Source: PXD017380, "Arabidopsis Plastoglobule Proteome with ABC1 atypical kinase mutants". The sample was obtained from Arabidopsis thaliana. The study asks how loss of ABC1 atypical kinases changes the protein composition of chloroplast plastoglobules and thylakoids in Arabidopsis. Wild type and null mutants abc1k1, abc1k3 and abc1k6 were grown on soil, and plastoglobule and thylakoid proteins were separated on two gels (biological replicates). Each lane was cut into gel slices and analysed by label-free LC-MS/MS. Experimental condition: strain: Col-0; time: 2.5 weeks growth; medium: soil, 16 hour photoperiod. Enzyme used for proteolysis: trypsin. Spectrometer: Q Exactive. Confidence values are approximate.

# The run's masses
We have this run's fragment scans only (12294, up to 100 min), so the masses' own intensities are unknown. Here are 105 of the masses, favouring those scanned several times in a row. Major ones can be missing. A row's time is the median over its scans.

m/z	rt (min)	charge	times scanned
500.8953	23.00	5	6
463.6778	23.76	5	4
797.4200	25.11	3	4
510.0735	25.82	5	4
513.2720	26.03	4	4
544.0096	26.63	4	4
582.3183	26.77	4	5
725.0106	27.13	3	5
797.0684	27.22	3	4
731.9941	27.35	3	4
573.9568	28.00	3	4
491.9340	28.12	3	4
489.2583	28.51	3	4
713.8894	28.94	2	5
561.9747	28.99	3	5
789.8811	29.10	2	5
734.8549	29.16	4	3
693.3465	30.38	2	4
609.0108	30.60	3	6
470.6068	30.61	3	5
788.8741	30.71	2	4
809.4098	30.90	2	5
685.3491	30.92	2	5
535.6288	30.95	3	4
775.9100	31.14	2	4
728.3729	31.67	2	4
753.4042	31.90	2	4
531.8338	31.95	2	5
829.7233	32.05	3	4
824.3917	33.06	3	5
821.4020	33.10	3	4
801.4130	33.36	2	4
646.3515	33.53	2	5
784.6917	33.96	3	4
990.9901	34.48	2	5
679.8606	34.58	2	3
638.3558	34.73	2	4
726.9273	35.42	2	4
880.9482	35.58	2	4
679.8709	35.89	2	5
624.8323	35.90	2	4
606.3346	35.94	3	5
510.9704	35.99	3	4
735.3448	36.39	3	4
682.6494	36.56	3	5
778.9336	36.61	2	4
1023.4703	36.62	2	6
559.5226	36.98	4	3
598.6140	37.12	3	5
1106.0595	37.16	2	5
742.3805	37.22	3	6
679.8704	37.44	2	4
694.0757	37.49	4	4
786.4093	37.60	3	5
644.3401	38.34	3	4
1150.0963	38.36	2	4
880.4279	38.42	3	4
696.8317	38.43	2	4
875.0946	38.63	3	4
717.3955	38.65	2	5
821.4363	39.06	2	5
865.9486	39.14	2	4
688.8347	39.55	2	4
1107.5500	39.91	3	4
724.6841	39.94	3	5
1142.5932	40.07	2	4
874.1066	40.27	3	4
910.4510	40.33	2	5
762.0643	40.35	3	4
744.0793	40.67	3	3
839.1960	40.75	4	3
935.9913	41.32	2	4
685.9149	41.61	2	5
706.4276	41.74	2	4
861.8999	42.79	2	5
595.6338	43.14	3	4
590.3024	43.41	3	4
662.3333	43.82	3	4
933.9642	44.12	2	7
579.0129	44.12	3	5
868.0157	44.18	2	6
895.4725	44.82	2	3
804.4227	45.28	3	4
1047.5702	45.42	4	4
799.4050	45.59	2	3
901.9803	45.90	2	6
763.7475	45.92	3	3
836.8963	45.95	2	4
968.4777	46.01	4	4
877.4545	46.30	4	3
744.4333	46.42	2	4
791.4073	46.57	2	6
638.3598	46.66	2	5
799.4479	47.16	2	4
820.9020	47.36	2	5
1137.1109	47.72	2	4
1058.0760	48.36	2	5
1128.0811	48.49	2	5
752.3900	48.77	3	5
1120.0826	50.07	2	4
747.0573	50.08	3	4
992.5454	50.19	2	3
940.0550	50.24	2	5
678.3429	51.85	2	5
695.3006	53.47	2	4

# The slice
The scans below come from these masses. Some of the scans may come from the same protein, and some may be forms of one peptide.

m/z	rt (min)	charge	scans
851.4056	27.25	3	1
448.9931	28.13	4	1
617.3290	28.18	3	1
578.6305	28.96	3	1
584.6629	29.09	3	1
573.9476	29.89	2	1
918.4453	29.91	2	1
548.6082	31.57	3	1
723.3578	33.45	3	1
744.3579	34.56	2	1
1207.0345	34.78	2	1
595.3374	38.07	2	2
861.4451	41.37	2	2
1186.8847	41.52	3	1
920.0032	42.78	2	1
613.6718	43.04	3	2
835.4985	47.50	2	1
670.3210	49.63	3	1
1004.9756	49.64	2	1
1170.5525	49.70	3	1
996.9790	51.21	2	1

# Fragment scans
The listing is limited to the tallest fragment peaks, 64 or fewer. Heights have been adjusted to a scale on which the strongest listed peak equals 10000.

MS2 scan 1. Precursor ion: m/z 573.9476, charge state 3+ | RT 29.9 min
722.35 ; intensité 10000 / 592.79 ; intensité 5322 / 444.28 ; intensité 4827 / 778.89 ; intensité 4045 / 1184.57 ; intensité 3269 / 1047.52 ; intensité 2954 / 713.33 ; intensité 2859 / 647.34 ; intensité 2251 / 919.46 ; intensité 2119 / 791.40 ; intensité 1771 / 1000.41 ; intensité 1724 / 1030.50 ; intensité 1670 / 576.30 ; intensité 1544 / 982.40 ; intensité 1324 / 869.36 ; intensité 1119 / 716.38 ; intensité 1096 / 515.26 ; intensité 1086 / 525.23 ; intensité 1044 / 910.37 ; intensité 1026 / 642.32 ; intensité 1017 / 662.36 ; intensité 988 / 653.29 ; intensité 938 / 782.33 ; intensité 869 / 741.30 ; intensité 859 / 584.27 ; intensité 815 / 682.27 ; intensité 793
Best hit: YIC(cam)VHQQESMPSLK, probability 99%
Peak identities:
722.35 → y12++
592.79 → y10++
444.28 → y4
778.89 → y13++
1184.57 → y10
1047.52 → y9
713.33 → y12-H2O++
919.46 → y8
791.40 → y7
1030.50 → y9-NH3
515.26 → y9-H2O++
525.23 → internal C(cam)VHQ
642.32 → y11++
662.36 → y6
584.27 → y10-NH3++

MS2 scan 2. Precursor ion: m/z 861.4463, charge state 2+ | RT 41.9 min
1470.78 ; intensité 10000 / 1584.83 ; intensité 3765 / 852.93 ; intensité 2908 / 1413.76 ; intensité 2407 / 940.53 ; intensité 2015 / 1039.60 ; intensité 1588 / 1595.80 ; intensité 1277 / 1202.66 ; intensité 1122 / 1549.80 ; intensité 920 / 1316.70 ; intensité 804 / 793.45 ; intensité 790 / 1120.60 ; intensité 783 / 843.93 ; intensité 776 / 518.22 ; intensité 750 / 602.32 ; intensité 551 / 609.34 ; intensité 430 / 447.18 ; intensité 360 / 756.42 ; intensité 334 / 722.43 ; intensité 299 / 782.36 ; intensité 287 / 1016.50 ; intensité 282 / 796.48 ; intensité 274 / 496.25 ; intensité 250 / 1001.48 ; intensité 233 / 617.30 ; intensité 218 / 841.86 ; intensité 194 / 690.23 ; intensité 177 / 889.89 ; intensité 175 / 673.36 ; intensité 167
Best hit: HNGPNYVFALLTGYR, probability 99%
Peak identities:
1470.78 → y13
1584.83 → y14
852.93 → precursor-NH3++
1413.76 → y12
940.53 → y8
1039.60 → y9
1202.66 → y10
1316.70 → y11
793.45 → y7
609.34 → y5
722.43 → y6
782.36 → b7
496.25 → y4

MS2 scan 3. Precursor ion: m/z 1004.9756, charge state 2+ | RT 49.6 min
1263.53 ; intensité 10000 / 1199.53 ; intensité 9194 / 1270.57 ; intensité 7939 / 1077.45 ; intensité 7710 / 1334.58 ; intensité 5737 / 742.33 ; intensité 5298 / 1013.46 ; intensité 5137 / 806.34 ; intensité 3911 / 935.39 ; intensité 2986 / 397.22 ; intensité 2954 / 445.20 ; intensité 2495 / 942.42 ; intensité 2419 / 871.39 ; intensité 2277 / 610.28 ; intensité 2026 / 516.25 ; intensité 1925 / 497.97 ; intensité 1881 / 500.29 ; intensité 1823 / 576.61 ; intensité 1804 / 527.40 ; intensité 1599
Best hit: DIVSFLAWAAEPEM(ox)EER, probability 90%
Peak identities:
1263.53 → y10
1199.53 → y10-CH4SO
1077.45 → y9
1334.58 → y11
1013.46 → y9-CH4SO
806.34 → y6
935.39 → y7
942.42 → y8-CH4SO
871.39 → y7-CH4SO

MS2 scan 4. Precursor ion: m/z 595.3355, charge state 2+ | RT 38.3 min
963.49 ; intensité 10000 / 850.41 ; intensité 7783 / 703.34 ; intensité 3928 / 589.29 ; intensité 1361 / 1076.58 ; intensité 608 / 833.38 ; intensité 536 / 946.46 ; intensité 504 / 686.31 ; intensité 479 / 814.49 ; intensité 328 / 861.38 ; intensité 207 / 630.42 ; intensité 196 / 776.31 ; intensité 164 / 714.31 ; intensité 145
Best hit: LIIFNGELDR, probability 99%
Peak identities:
963.49 → y8
850.41 → y7
703.34 → y6
589.29 → y5
1076.58 → y9
833.38 → y7-NH3
946.46 → y8-NH3
686.31 → y6-NH3

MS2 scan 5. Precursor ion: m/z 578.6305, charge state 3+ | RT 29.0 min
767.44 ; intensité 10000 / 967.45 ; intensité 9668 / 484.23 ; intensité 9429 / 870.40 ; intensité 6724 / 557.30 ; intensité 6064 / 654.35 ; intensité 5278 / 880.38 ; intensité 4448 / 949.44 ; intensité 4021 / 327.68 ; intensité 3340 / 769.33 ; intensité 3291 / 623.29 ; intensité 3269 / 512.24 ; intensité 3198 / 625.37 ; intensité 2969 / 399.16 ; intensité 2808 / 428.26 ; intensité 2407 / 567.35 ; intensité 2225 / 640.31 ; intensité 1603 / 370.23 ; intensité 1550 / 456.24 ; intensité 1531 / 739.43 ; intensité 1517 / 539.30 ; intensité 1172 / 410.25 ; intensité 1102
Best hit: AEKVEPLPTEQLNEH, probability 99%
Peak identities:
767.44 → b7
967.45 → y8
484.23 → y8++
870.40 → y7
557.30 → b5
654.35 → b6
949.44 → y8-H2O
327.68 → b6++
512.24 → y4
399.16 → y3
428.26 → b4
640.31 → y5
739.43 → a7
410.25 → b4-H2O

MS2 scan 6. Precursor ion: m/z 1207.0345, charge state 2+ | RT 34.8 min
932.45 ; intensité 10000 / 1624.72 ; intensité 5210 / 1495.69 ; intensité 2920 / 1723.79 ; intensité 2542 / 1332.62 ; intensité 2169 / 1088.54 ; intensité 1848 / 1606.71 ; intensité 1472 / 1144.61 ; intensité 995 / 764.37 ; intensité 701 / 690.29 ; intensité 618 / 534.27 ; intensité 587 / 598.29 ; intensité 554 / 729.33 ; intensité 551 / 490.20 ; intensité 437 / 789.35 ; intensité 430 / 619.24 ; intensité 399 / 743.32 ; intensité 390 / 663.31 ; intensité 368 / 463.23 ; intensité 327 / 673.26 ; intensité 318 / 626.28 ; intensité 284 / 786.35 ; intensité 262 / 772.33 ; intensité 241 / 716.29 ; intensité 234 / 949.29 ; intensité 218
Best hit: M(ox)LNDEAVEYEDGVPATEAQMGK, probability 99%
Peak identities:
932.45 → y9
1624.72 → y15
1495.69 → y14
1723.79 → y16
1332.62 → y13
1088.54 → y11
1606.71 → y15-H2O
764.37 → y7
690.29 → b6
534.27 → y5
598.29 → internal PATEAQ
490.20 → b4
789.35 → b7
619.24 → b5
663.31 → y6
463.23 → y4
673.26 → b6-NH3
626.28 → b6-CH4SO
772.33 → b7-NH3

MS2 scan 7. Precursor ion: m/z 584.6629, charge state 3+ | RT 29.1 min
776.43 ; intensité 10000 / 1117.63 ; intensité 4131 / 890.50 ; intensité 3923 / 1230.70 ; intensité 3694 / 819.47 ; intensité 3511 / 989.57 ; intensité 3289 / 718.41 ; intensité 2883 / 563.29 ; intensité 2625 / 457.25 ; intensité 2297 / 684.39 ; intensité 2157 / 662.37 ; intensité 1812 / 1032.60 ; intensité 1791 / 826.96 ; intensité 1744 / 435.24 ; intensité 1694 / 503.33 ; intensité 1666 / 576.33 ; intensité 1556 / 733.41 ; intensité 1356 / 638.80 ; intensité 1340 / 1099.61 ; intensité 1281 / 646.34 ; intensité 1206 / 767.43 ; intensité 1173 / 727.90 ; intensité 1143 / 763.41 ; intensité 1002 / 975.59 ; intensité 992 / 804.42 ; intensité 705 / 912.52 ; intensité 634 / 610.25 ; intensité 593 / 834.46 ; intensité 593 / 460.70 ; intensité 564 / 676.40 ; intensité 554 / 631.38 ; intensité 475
Best hit: VTPSHLQVATSQGLSVK, probability 99%
Peak identities:
776.43 → y15++
1117.63 → y11
890.50 → y9
1230.70 → y12
819.47 → y8
989.57 → y10
718.41 → y7
563.29 → internal PSHLQ
684.39 → y13++
826.96 → y16++
503.33 → y5
1099.61 → y11-H2O
767.43 → y15-H2O++
727.90 → y14++
763.41 → b7
631.38 → y6

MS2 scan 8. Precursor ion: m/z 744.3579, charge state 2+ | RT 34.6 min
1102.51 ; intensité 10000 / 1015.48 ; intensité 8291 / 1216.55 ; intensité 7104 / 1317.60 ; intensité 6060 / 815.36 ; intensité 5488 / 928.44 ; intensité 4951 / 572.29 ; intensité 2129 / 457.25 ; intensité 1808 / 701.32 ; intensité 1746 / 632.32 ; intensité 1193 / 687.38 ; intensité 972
Best hit: GITNSSLNEDYFK, probability 99%
Peak identities:
1102.51 → y9
1015.48 → y8
1216.55 → y10
1317.60 → y11
815.36 → y6
928.44 → y7
457.25 → y3
701.32 → y5

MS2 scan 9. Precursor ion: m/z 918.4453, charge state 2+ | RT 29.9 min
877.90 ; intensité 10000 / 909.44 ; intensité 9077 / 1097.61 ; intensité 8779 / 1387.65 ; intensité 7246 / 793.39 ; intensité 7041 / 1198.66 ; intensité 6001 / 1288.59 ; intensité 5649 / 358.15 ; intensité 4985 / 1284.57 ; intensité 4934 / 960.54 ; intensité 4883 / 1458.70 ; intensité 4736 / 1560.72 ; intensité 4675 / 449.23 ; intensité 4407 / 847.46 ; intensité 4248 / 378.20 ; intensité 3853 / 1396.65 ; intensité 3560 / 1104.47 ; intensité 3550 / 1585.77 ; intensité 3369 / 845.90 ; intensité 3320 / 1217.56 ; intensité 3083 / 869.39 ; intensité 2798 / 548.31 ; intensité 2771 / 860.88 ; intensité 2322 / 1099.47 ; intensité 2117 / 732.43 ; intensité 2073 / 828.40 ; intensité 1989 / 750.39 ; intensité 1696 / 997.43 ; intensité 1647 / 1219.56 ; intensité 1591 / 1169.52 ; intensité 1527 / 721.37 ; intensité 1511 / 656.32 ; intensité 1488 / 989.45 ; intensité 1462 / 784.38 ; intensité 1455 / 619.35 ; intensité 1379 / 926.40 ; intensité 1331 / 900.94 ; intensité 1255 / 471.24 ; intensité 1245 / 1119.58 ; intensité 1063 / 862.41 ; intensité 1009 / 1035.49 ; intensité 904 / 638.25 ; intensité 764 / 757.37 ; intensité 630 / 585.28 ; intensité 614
Best hit: SYSGNETHLDLAVASGSK, probability 99%
Peak identities:
909.44 → precursor-H2O++
1097.61 → y11
1387.65 → b13
793.39 → y16++
1198.66 → y12
1288.59 → b12
960.54 → y10
1458.70 → b14
449.23 → y5
847.46 → y9
378.20 → y4
1104.47 → b10
1585.77 → y16
1217.56 → b11
548.31 → y6
732.43 → y8
721.37 → y14++
989.45 → b9
784.38 → y16-H2O++
619.35 → y7
638.25 → b6

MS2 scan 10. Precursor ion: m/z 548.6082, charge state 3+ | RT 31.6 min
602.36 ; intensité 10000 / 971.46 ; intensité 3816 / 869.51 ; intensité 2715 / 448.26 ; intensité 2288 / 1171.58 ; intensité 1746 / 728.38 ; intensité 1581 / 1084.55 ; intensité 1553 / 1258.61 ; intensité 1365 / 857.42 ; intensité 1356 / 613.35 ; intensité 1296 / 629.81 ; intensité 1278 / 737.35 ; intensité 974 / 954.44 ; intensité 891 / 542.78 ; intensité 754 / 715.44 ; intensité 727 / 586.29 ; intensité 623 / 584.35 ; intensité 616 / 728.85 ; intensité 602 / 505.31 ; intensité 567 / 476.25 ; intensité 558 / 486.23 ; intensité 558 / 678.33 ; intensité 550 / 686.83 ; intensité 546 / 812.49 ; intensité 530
Compared with scan 8, the neutral mass is about 156.10 Da heavier. Shifted by that mass: that scan's y3 to 613.35 (y4 here), y5 to 857.42 (y6 here), y6 to 971.46 (y7 here), y7 to 1084.55 (y8 here), y8 to 1171.58 (y9 here).
Best hit: GITNSSLNEDYFKR, probability 99%
Peak identities:
971.46 → y7
1171.58 → y9
728.38 → y5
1084.55 → y8
1258.61 → y10
857.42 → y6
613.35 → y4
629.81 → y10++
737.35 → y12++
954.44 → y7-NH3
542.78 → y8++
586.29 → y9++
728.85 → y12-NH3++
486.23 → y7++
678.33 → y11-NH3++
686.83 → y11++
Likely co-fragmented peptide: EPGPLPGISTK, charge 2, m/z 548.31; its peaks: y6 602.36, y7 715.44, y8 812.49, y9 869.51

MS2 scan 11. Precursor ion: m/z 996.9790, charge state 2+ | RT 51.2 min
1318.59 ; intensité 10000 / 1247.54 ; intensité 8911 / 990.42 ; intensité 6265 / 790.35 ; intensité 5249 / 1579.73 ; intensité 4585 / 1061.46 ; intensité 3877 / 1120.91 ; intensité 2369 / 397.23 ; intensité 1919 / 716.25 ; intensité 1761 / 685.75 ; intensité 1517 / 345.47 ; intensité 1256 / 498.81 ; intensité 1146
Compared with scan 3, this peptide measures about 15.99 Da lighter. Moved by the same mass: scan 3's y6 to 790.35, y9 to 1061.46, y10 to 1247.54, y11 to 1318.59.
Best hit: DIVSFLAWAAEPEMEER, probability 90%
Peak identities:
1318.59 → y11
1247.54 → y10
990.42 → y8
790.35 → y6
1061.46 → y9

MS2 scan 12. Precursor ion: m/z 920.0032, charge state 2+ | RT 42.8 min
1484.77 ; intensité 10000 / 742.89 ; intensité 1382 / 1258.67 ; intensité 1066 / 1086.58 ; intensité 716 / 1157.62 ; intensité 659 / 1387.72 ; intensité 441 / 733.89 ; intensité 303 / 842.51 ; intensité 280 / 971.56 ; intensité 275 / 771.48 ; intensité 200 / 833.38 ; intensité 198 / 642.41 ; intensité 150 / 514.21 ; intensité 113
Best hit: ALGIPETADEAEALGIIR, probability 90%
Peak identities:
1484.77 → y14
742.89 → y14++
1258.67 → y12
1086.58 → y10
1157.62 → y11
1387.72 → y13
733.89 → y14-H2O++
842.51 → y8
971.56 → y9
771.48 → y7

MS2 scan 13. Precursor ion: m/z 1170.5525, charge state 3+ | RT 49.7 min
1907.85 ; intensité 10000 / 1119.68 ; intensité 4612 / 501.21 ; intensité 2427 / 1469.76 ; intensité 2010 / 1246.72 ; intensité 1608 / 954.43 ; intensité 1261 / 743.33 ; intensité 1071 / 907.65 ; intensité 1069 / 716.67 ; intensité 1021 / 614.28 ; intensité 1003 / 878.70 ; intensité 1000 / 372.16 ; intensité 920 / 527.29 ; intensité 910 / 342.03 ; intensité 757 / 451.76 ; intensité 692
Best hit: (pyro)-QLM(ox)EIEFPTSGLASVPGDGEGATEMTESINMIR, probability 60% / none of these, probability 40%
Peak identities:
1907.85 → y18
501.21 → b4
954.43 → y18++
743.33 → b6
614.28 → b5
372.16 → b3

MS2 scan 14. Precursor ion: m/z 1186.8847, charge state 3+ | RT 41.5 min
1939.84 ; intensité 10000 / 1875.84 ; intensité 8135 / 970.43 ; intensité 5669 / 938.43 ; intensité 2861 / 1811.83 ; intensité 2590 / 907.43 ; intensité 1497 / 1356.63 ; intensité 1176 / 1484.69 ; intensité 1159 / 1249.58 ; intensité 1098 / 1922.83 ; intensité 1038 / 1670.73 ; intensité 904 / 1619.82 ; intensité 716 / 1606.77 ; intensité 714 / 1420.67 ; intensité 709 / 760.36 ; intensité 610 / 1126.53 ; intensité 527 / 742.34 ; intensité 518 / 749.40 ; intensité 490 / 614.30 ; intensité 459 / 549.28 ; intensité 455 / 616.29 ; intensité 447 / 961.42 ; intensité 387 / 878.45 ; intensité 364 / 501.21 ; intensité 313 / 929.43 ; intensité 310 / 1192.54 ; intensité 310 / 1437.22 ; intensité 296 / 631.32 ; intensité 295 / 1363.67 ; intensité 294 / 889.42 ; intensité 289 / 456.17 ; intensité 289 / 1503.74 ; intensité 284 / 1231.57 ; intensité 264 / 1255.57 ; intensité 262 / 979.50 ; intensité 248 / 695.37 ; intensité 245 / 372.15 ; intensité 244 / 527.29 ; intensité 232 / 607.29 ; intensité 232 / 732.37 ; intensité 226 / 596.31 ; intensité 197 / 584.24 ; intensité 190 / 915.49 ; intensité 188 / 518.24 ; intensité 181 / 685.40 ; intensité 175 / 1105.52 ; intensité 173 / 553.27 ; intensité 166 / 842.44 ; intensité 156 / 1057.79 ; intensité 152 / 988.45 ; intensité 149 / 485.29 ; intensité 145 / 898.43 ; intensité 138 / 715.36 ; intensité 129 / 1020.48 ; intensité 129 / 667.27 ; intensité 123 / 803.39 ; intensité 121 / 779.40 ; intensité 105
Best hit: QLM(ox)EIEFPTSGLASVPGDGEGATEM(diox)TESINMIR, probability 25% / QLM(ox)EIEFPTSGLASVPGDGEGATEMTESINM(diox)IR, probability 10% / none of these, probability 65%
Peak identities under the best match:
1939.84 → y18
970.43 → y18++
907.43 → b7
1356.63 → y11
1484.69 → y13
1249.58 → b11
1922.83 → y18-NH3
1670.73 → y15
1619.82 → b15
760.36 → b6
1126.53 → y9
742.34 → b6-H2O
614.30 → b5-NH3
961.42 → y18-H2O++
501.21 → b4-NH3
1192.54 → b10
631.32 → b5
889.42 → b7-H2O
1231.57 → b11-H2O
1255.57 → y10
372.15 → b3-NH3
732.37 → a6
1105.52 → b9

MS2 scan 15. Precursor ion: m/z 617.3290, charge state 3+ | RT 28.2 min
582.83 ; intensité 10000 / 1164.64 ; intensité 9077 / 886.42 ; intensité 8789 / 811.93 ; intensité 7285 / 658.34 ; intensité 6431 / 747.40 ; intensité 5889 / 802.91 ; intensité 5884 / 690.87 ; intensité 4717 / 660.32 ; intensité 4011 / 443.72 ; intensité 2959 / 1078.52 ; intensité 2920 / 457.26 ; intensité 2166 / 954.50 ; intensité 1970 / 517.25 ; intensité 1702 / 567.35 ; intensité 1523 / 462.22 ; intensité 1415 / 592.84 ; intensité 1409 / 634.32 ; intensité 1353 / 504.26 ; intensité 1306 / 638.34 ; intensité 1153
Best hit: NLELSEPIKQHVE(cam)EK, probability 10% / NLELSEPIKQHVEE(cam)K, probability 10% / NLELSEPIKQH(cam)VEEK, probability 10% / NLELSEPIK(cam)QHVEEK, probability 5% / none of these, probability 65%
Peak identities under the best match:
582.83 → y9++
1164.64 → y9
811.93 → y13++
747.40 → y12++
802.91 → y13-H2O++
690.87 → y11++
954.50 → y7
462.22 → y3
638.34 → y10-H2O++

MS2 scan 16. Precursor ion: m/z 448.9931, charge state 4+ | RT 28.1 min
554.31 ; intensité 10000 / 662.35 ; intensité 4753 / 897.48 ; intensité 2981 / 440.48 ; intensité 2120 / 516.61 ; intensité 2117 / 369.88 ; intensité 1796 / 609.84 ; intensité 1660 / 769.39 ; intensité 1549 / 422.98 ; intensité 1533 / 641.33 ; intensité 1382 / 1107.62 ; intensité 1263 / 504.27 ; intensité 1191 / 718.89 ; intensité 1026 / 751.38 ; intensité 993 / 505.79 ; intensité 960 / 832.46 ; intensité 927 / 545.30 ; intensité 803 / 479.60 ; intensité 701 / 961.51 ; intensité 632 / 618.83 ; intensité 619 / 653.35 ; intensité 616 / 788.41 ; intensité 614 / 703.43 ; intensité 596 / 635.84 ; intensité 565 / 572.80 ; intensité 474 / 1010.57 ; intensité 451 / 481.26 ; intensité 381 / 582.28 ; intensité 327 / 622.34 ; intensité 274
Best hit: NLELSEPIKQHVEEK, probability 99%
Peak identities:
554.31 → y9++
662.35 → y11++
897.48 → y7
369.88 → y9+++
609.84 → y10-H2O++
769.39 → y6
641.33 → y5
1107.62 → y9
504.27 → y4
718.89 → y12++
751.38 → y6-H2O
505.79 → y8++
479.60 → y12+++
618.83 → y10++
653.35 → y11-H2O++
703.43 → internal PIKQHV
1010.57 → y8

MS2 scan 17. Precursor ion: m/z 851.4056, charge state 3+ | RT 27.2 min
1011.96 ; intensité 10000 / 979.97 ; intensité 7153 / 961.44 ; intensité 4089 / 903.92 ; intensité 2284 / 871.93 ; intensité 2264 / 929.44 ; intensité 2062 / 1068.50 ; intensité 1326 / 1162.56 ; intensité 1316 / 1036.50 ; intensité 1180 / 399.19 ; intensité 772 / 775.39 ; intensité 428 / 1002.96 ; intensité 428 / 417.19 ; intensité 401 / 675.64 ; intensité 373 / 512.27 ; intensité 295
Best hit: LDSTITN(deam)GSNNTTGPM(ox)RPIESSSR, probability 75% / LDSTITN(deam)GSNNTTGP(ox)MRPIESSSR, probability 10% / none of these, probability 15%
Peak identities under the best match:
1011.96 → y19++
979.97 → y19-CH4SO++
961.44 → y18++
903.92 → y17++
871.93 → y17-CH4SO++
929.44 → y18-CH4SO++
1068.50 → y20++
1162.56 → y22++
399.19 → b4-H2O
775.39 → y7
1002.96 → y19-H2O++
417.19 → b4
512.27 → b5-H2O

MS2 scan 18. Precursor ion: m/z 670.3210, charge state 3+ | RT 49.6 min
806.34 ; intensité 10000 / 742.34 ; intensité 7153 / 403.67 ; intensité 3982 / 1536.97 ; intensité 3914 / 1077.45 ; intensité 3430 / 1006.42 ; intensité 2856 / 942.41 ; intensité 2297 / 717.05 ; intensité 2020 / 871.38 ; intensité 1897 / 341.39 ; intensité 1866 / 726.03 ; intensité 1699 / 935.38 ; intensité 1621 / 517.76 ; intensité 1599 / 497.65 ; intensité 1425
The same neutral mass as scan 3, in a different charge state and at about the same time. Recurring here: that scan's y6, y7 and y9.
Best hit: DIVSFLAWAAEPEM(ox)EER, probability 90%
Peak identities:
806.34 → y6
742.34 → y6-CH4SO
403.67 → y6++
1077.45 → y9
1006.42 → y8
871.38 → y7-CH4SO
935.38 → y7

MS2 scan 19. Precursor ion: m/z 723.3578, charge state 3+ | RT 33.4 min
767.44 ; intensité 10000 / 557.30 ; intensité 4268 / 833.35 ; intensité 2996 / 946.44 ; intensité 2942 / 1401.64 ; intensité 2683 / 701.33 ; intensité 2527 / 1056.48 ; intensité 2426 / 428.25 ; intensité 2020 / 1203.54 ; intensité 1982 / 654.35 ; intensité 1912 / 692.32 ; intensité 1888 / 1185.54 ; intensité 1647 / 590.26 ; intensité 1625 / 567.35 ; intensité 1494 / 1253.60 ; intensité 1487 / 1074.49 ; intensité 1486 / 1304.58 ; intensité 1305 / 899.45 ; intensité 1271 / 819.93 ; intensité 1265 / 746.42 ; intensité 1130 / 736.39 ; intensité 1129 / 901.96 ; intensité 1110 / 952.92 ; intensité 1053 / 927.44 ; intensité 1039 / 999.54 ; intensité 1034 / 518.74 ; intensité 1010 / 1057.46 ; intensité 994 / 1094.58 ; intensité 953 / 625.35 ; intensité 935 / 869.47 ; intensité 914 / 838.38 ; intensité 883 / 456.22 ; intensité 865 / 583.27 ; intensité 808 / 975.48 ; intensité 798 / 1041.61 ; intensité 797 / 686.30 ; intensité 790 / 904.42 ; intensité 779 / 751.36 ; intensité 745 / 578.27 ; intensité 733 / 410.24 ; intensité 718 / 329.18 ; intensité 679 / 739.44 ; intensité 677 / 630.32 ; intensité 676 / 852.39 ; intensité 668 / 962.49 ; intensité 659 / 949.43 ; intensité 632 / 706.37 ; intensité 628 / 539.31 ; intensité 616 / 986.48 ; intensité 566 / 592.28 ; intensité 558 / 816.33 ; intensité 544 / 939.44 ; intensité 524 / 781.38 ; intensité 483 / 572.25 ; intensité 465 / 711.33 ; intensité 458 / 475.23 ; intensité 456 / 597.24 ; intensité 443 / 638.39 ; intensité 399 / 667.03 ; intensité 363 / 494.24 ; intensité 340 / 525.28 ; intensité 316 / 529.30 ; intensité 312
Relative to scan 5, this peptide measures about 434.18 Da heavier. Recurring here: that scan's b4, b5, b6 and b7. Moved by the same mass: that scan's y3 to 833.35 (y7 here), y4 to 946.44 (y8 here), y5 to 1074.49 (y9 here), y7 to 1304.58 (y11 here), y8 to 1401.64 (y12 here).
Best hit: AEKVEPLPTEQLNEHSFAE, probability 99%
Peak identities:
767.44 → b7
557.30 → b5
833.35 → y7
946.44 → y8
1401.64 → y12
701.33 → y12++
1056.48 → y9-H2O
428.25 → b4
1203.54 → y10
654.35 → b6
692.32 → y12-H2O++
1185.54 → y10-H2O
590.26 → y5
1074.49 → y9
1304.58 → y11
901.96 → b16++
1057.46 → y9-NH3
1094.58 → b10
975.48 → b17++
410.24 → b4-H2O
329.18 → b3
739.44 → a7
572.25 → y5-H2O

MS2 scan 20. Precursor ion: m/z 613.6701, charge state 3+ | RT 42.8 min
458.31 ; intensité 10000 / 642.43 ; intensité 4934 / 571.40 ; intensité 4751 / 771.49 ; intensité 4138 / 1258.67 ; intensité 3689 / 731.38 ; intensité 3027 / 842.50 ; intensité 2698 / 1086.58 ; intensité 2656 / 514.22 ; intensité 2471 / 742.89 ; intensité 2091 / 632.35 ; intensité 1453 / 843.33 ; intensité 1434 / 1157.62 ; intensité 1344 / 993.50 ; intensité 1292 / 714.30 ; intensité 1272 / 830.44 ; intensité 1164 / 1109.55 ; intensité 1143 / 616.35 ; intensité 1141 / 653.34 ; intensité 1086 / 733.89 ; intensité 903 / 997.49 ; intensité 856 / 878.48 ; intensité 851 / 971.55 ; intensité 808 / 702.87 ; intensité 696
Same neutral mass as scan 12, at another charge and at about the same time. Recurring here: that scan's y7, y8, y9, y10, y11, y12 and y14++.
Best hit: ALGIPETADEAEALGIIR, probability 99%
Peak identities:
458.31 → y4
642.43 → y6
571.40 → y5
771.49 → y7
1258.67 → y12
842.50 → y8
1086.58 → y10
514.22 → internal PETAD
742.89 → y14++
1157.62 → y11
733.89 → y14-H2O++
997.49 → b10
971.55 → y9

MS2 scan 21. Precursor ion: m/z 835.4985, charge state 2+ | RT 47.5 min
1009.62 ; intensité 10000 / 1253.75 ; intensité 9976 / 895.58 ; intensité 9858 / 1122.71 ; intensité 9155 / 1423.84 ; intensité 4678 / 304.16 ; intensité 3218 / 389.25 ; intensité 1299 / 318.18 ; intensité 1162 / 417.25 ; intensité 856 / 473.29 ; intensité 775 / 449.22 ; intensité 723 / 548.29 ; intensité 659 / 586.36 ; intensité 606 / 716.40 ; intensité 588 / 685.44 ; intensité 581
Best hit: VFGLMINPLVLQGIR, probability 99%
Peak identities:
1009.62 → y9
1253.75 → y11
895.58 → y8
1122.71 → y10
1423.84 → y13
304.16 → b3
389.25 → a4
318.18 → internal FGL
417.25 → b4
449.22 → internal FGLM
548.29 → b5
586.36 → y5
685.44 → y6

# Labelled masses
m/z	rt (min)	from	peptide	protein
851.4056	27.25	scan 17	LDSTITN(deam)GSNNTTGPM(ox)RPIESSSR (site uncertain)	RP1
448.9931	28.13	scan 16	NLELSEPIKQHVEEK	Similarity to ribosomal protein 30S subunit (Q9FLV3)
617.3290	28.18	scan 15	NLELSEPIKQHVE(cam)EK (only a guess)	Similarity to ribosomal protein 30S subunit (Q9FLV3), if the peptide is right
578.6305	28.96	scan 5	AEKVEPLPTEQLNEH	Similarity to ribosomal protein 30S subunit (Q9FLV3)
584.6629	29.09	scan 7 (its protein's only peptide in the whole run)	VTPSHLQVATSQGLSVK	RNA helicase (A0A7G2EHK8) (rests on one peptide)
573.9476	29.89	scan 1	YIC(cam)VHQQESMPSLK	hypothetical protein (A0A178UIU7)
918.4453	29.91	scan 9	SYSGNETHLDLAVASGSK	At1g78140
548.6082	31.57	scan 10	GITNSSLNEDYFKR	RP1
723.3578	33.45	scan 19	AEKVEPLPTEQLNEHSFAE	Similarity to ribosomal protein 30S subunit (Q9FLV3)
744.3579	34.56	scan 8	GITNSSLNEDYFK	RP1
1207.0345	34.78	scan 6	M(ox)LNDEAVEYEDGVPATEAQMGK	CYC1-1
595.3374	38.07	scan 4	LIIFNGELDR	hypothetical protein (A0A178UIU7)
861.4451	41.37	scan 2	HNGPNYVFALLTGYR	CYC1-1
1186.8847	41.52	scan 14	QLM(ox)EIEFPTSGLASVPGDGEGATEM(diox)TESINMIR (only a guess)	hypothetical protein (A0A178UIU7), if the peptide is right
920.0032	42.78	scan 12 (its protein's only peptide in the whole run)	ALGIPETADEAEALGIIR	GLX2-4 (rests on one peptide)
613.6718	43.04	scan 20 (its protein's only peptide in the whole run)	ALGIPETADEAEALGIIR	GLX2-4 (rests on one peptide)
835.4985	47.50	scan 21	VFGLMINPLVLQGIR	RP1
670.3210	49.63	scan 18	DIVSFLAWAAEPEM(ox)EER	CYC1-1
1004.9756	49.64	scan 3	DIVSFLAWAAEPEM(ox)EER	CYC1-1
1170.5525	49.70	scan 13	(pyro)-QLM(ox)EIEFPTSGLASVPGDGEGATEMTESINMIR (uncertain)	hypothetical protein (A0A178UIU7), if the peptide is right
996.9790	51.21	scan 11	DIVSFLAWAAEPEMEER	CYC1-1

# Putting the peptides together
- Scans 1 and 4: 2 peptides of hypothetical protein (At5g48790, A0A178UIU7). These scans cover residues 224-233 and 293-306 of its 316 residues. Scans 13 and 14 may belong here too.
- Scans 2, 3, 6, 11 and 18: 3 peptides of Cytochrome c1 1, heme protein, mitochondrial (CYC1-1, Q9LK29). These scans cover residues 187-201 and 229-267 of its 307 residues.
- Scans 5, 16 and 19: 3 peptides of Similarity to ribosomal protein 30S subunit (Q9FLV3). These scans cover residues 147-161 and 347-365 of its 365 residues. Scan 15 may belong here too.
- Scans 8, 10, 17 and 21: 4 peptides of Pyruvate, phosphate dikinase regulatory protein 1, chloroplastic (RP1, O49562). These scans cover residues 67-90, 228-241 and 312-326 of its 403 residues.